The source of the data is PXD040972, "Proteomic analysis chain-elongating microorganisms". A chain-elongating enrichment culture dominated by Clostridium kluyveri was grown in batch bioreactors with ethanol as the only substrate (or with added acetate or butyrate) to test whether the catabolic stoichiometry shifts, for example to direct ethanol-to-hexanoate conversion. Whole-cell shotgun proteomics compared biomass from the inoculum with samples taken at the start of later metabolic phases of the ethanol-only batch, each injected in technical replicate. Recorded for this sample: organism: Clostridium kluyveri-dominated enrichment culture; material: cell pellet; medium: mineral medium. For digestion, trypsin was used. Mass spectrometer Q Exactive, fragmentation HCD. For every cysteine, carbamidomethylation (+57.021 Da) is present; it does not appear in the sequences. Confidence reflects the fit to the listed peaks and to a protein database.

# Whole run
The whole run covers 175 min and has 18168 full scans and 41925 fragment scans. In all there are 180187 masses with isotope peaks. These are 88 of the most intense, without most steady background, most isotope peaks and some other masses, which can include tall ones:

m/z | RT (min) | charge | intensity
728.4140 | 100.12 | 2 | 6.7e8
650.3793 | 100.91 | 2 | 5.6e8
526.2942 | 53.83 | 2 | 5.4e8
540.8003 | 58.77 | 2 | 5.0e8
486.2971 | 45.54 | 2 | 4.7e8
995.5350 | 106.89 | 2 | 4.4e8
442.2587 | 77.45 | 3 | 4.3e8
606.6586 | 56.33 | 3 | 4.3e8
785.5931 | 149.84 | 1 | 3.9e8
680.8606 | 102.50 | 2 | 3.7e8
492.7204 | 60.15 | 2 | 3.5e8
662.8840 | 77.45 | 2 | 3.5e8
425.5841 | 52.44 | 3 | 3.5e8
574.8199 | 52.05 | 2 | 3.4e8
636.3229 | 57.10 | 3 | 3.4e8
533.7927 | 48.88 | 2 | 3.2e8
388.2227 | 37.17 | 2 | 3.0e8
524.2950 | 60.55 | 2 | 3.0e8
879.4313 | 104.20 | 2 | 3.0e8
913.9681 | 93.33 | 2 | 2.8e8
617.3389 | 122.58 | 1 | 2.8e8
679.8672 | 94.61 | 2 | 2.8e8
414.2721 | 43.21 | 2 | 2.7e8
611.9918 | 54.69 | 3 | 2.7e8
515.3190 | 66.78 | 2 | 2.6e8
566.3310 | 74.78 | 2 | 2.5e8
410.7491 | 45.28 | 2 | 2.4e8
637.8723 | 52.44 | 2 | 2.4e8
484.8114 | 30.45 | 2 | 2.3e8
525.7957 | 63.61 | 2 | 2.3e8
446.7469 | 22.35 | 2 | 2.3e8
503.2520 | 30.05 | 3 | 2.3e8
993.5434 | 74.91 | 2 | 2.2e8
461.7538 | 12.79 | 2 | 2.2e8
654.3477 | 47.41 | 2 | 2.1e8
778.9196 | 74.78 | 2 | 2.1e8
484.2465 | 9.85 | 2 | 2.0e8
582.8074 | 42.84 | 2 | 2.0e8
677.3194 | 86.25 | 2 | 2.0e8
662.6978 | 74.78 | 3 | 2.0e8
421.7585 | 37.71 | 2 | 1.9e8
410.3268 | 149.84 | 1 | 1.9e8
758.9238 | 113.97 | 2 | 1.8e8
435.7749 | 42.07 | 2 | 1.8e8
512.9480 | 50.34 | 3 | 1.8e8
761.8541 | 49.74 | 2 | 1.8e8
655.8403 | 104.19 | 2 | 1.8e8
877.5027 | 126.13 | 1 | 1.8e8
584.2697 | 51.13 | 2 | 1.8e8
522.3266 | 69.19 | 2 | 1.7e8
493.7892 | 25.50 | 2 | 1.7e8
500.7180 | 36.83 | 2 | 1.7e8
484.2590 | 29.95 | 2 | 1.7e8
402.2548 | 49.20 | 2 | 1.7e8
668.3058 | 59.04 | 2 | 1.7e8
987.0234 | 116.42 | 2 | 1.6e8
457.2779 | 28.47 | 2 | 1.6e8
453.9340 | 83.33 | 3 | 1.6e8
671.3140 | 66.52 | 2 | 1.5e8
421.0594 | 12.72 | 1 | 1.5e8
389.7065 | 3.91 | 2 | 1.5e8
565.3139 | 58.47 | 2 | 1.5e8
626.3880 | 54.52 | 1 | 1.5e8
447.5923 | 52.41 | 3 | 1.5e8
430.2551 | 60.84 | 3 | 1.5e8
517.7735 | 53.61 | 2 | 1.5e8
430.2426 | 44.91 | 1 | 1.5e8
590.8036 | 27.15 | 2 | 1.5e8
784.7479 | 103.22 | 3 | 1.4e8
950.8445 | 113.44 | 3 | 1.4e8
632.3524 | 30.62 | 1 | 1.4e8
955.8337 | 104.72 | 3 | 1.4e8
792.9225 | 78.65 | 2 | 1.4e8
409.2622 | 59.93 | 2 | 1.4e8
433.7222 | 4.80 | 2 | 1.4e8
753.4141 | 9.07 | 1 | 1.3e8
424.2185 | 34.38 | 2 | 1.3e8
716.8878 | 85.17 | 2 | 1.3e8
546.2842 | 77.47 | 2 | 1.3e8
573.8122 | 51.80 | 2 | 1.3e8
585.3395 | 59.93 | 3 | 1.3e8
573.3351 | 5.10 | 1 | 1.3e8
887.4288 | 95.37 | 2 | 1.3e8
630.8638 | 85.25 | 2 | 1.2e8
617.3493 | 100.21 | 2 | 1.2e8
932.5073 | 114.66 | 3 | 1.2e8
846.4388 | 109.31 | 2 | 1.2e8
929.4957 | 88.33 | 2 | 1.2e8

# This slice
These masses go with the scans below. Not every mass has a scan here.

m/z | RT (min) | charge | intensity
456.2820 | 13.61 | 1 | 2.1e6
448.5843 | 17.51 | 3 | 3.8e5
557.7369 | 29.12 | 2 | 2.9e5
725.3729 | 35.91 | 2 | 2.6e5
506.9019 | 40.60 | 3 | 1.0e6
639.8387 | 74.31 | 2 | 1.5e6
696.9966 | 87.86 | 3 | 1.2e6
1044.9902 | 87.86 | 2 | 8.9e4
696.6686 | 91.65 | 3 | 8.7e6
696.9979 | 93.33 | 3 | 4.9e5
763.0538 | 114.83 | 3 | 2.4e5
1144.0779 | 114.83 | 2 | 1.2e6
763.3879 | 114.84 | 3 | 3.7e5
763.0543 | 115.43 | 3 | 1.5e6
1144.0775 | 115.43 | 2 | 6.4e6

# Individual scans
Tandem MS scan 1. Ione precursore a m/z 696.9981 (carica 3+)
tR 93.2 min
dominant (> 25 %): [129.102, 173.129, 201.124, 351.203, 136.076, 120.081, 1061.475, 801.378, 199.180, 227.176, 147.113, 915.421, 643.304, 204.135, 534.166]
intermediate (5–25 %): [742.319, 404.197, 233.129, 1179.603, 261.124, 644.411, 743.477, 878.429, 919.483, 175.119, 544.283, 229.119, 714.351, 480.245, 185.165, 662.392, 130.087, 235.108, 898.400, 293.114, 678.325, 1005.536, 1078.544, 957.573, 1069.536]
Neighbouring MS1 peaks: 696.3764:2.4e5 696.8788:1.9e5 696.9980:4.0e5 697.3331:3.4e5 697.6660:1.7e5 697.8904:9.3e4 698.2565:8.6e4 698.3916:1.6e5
Top hit: IN[Deamidated]FKPSEDELNSAYEFGK [firm, 98%]
What each peak is:
- 120.081: imm F
- 129.102: y1-H2O
- 130.087: y1-NH3
- 136.076: imm Y
- 147.113: y1
- 201.124: a2
- 204.135: y2
- 229.119: b2
- 235.108: internal AY
- 293.114: internal YE
- 351.203: y3
- 480.245: y4
- 643.304: y5
- 714.351: y6
- 801.378: y7
- 898.400: y8-NH3
- 915.421: y8
- 1061.475: b9

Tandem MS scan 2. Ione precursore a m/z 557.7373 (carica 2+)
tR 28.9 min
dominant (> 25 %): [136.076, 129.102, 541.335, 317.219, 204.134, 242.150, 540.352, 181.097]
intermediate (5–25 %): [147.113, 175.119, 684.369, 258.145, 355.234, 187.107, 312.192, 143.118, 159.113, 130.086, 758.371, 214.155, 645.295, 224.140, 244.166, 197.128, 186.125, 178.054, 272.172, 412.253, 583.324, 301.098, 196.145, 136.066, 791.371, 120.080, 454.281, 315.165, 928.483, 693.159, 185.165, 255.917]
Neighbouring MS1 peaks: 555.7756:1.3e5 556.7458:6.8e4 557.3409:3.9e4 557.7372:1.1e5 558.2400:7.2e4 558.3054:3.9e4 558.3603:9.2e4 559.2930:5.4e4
Top hit: unidentified

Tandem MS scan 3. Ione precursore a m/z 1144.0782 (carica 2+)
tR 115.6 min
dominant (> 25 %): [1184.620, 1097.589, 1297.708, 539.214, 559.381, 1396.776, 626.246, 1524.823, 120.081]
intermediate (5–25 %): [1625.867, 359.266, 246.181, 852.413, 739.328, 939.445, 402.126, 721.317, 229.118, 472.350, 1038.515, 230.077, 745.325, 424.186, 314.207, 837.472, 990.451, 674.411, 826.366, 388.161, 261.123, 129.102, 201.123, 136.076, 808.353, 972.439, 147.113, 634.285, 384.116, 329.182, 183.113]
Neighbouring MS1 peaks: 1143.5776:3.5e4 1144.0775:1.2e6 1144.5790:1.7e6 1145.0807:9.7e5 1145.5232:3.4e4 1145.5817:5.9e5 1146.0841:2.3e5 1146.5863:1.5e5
Top hit: LDGGN[Deamidated]GFTGAVISPYYDSLLVK [good, 95%]
What each peak is:
- 120.081: imm F
- 129.102: y1-H2O
- 136.076: imm Y
- 147.113: y1
- 201.123: a2
- 229.118: b2
- 230.077: internal DGG
- 246.181: y2
- 261.123: internal PY
- 314.207: internal SLL
- 329.182: internal TGAV
- 359.266: y3
- 424.186: internal PYY
- 472.350: y4
- 539.214: internal PYYD
- 559.381: y5
- 626.246: internal PYYDS
- 674.411: y6
- 739.328: internal PYYDSL
- 837.472: y7
- 972.439: b11-H2O
- 990.451: b11
- 1097.589: y9
- 1184.620: y10
- 1297.708: y11
- 1396.776: y12
- 1524.823: y14
- 1625.867: y15

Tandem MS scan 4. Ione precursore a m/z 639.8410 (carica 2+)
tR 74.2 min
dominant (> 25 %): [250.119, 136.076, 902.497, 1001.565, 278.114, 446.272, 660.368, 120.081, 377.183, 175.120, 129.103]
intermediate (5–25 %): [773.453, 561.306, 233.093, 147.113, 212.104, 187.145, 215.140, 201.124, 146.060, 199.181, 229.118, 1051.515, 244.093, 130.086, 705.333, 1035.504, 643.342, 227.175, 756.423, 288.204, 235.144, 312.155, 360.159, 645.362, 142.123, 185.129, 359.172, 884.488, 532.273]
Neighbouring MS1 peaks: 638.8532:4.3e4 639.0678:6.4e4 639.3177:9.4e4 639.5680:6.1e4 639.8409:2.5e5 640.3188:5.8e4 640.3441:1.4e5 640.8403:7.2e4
Top hit: NYVEIVDVTAR [firm, 99%]
What each peak is:
- 136.076: imm Y
- 175.120: y1
- 201.124: internal VT
- 229.118: internal VE
- 250.119: a2
- 278.114: b2
- 359.172: b3-H2O
- 360.159: b3-NH3
- 377.183: b3
- 446.272: y4
- 561.306: y5
- 643.342: y6-NH3
- 660.368: y6
- 756.423: y7-NH3
- 773.453: y7
- 884.488: y8-H2O
- 902.497: y8
- 1001.565: y9

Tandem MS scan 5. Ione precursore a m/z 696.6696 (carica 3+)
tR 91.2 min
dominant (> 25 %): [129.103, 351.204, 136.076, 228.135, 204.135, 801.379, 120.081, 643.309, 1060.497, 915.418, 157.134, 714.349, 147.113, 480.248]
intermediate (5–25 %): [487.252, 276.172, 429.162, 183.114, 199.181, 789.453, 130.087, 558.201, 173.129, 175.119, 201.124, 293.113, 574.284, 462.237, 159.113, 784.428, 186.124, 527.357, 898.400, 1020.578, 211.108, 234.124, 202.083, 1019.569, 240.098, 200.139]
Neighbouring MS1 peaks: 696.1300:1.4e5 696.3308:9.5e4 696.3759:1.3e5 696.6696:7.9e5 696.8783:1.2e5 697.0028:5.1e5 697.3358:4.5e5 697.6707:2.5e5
Relative to scan 1, this peptide measures about 0.99 Da lighter. Shared peaks include scan 1's y1, y2, y3, y4, y5, y6, y7 and y8. Shifted by that mass: scan 1's b2 to 228.135, b9 to 1060.497.
Top hit: INFKPSEDELNSAYEFGK [firm, 99%]
What each peak is:
- 120.081: imm F
- 129.103: y1-H2O
- 130.087: y1-NH3
- 136.076: imm Y
- 147.113: y1
- 186.124: y2-H2O
- 200.139: a2
- 202.083: internal NS
- 204.135: y2
- 211.108: b2-NH3
- 228.135: b2
- 276.172: internal FK
- 293.113: internal YE
- 351.204: y3
- 429.162: internal PSED
- 462.237: y4-H2O
- 480.248: y4
- 643.309: y5
- 714.349: y6
- 801.379: y7
- 898.400: y8-NH3
- 915.418: y8
- 1060.497: b9

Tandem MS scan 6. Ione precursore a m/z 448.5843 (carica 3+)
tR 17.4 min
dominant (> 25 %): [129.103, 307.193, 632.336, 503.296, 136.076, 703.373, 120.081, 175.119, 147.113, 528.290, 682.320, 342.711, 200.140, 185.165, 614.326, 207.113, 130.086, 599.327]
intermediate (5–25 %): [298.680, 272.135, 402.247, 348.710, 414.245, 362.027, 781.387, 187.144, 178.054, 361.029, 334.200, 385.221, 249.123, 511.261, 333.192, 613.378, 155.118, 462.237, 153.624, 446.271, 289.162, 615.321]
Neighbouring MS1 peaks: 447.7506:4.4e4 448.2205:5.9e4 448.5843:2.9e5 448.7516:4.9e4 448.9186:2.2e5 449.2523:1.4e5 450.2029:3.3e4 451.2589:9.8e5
Top hit: RKENIAETLNR [firm, 99%]
What each peak is:
- 175.119: y1
- 272.135: y2-NH3
- 289.162: y2
- 385.221: y3-NH3
- 402.247: y3
- 414.245: b3
- 503.296: y4
- 511.261: b4-NH3
- 528.290: b4
- 614.326: y5-H2O
- 632.336: y5
- 703.373: y6

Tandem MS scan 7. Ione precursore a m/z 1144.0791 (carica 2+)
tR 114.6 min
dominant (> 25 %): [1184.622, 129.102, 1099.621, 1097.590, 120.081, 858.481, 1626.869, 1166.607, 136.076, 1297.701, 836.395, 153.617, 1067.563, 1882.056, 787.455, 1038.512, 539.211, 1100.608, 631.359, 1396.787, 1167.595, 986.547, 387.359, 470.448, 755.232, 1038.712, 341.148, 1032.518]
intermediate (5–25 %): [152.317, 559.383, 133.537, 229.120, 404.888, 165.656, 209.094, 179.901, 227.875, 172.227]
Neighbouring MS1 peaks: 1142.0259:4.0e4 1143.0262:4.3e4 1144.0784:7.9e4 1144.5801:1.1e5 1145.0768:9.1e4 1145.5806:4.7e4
Same precursor as scan 3. Recurring here: that scan's b2, y5, y9, y10, y11 and y12.
Top hit: LDGGN[Deamidated]GFTGAVISPYYDSLLVK [good, 90%]
What each peak is:
- 120.081: imm F
- 129.102: y1-H2O
- 136.076: imm Y
- 229.120: b2
- 539.211: internal PYYD
- 559.383: y5
- 1097.590: y9
- 1166.607: y10-H2O
- 1167.595: y10-NH3
- 1184.622: y10
- 1297.701: y11
- 1396.787: y12

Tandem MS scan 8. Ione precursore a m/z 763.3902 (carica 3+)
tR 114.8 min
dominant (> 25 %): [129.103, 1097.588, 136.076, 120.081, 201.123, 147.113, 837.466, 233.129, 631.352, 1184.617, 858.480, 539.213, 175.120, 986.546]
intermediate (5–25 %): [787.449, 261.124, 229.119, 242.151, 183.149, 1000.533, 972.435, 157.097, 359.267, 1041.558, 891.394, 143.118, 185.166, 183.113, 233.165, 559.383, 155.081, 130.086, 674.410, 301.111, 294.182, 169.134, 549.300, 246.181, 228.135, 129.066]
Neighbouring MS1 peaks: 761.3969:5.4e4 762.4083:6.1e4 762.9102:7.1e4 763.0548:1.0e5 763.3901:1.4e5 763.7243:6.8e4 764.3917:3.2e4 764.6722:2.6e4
Top hit: LDGGN[Deamidated]GFTGAVISPYYDSLLVK isolated at M+1 [good, 90%]
What each peak is:
- 120.081: imm F
- 129.066: internal GA
- 129.103: y1-H2O
- 130.086: y1-NH3
- 136.076: imm Y
- 147.113: y1
- 201.123: a2
- 228.135: internal GAV
- 229.119: b2
- 233.129: internal PY-CO
- 246.181: y2
- 261.124: internal PY
- 359.267: y3
- 539.213: internal PYYD
- 549.300: y9++
- 559.383: y5
- 674.410: y6
- 837.466: y7
- 891.394: b10
- 972.435: b11-H2O
- 1000.533: y8
- 1097.588: y9
- 1184.617: y10

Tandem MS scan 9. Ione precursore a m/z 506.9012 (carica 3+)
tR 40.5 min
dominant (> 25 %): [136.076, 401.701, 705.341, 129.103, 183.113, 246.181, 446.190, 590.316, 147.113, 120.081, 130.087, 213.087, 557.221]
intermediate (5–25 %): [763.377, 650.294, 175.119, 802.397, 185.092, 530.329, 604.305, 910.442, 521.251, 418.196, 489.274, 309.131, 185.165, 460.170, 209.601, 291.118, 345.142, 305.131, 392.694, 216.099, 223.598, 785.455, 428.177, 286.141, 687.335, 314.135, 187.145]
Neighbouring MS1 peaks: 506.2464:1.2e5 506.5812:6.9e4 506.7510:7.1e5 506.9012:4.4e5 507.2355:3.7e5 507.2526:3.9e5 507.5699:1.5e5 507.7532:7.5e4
Top hit: HGNHYFIEMNTR [firm, 99%]
What each peak is:
- 120.081: imm F
- 136.076: imm Y
- 175.119: y1
- 223.598: b4++
- 291.118: b3-H2O
- 305.131: b5++
- 309.131: b3
- 418.196: a4
- 428.177: b4-H2O
- 446.190: b4
- 521.251: y4
- 650.294: y5
- 763.377: y6
- 910.442: y7

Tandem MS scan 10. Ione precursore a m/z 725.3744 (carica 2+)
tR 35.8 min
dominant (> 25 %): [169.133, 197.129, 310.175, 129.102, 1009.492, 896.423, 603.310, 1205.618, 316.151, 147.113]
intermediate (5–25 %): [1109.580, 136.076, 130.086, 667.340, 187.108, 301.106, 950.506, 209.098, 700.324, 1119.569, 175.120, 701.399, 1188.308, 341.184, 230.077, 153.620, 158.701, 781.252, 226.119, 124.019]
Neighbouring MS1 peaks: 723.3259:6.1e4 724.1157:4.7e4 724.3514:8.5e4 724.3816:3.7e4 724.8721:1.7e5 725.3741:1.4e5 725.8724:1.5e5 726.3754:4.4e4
Top hit: SGVPVINDNKDYK isolated at M+1 [firm, 99%]
What each peak is:
- 129.102: y1-H2O
- 130.086: y1-NH3
- 136.076: imm Y
- 147.113: y1
- 169.133: internal VP-CO
- 197.129: internal VP
- 226.119: b3-H2O
- 230.077: internal ND
- 310.175: y2
- 341.184: b4
- 603.310: y10++
- 667.340: y5
- 1009.492: y8
- 1205.618: y10

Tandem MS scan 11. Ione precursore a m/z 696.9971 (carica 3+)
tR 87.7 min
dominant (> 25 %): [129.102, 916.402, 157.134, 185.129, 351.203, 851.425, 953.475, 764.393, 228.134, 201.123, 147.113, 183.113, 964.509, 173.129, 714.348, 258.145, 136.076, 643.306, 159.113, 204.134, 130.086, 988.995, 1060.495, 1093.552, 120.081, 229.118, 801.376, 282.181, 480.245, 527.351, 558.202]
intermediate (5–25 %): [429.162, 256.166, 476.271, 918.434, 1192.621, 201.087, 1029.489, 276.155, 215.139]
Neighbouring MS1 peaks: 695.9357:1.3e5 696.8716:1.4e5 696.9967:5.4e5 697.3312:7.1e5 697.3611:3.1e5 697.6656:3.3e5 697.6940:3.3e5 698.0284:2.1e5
The same precursor as scan 1, but 5 min earlier. A modification may sit on another residue here, which would move the fragments between the two sites. Shared peaks include that scan's y1, y2, y3, y4, y5, y6 and y7.
Top hit: INFKPSEDELN[Deamidated]SAYEFGK [firm, 99%]
What each peak is:
- 120.081: imm F
- 129.102: y1-H2O
- 130.086: y1-NH3
- 136.076: imm Y
- 147.113: y1
- 204.134: y2
- 228.134: b2
- 351.203: y3
- 429.162: internal PSED
- 480.245: y4
- 558.202: internal PSEDE
- 643.306: y5
- 714.348: y6
- 801.376: y7
- 916.402: y8
- 1029.489: y9
- 1060.495: b9

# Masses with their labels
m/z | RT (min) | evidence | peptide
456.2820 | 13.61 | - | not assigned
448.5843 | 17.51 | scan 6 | RKENIAETLNR
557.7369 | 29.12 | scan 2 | not assigned
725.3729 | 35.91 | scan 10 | SGVPVINDNKDYK isolated at M+1
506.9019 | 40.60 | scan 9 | HGNHYFIEMNTR
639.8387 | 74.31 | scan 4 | NYVEIVDVTAR
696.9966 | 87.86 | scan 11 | INFKPSEDELN[Deamidated]SAYEFGK
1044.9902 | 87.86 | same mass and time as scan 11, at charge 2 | INFKPSEDELN[Deamidated]SAYEFGK
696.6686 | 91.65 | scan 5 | INFKPSEDELNSAYEFGK
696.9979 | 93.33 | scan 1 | IN[Deamidated]FKPSEDELNSAYEFGK
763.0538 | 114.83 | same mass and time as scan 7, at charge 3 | LDGGN[Deamidated]GFTGAVISPYYDSLLVK
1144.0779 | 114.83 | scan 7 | LDGGN[Deamidated]GFTGAVISPYYDSLLVK
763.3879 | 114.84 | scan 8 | LDGGN[Deamidated]GFTGAVISPYYDSLLVK isolated at M+1
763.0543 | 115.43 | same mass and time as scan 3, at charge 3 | LDGGN[Deamidated]GFTGAVISPYYDSLLVK
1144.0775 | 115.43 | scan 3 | LDGGN[Deamidated]GFTGAVISPYYDSLLVK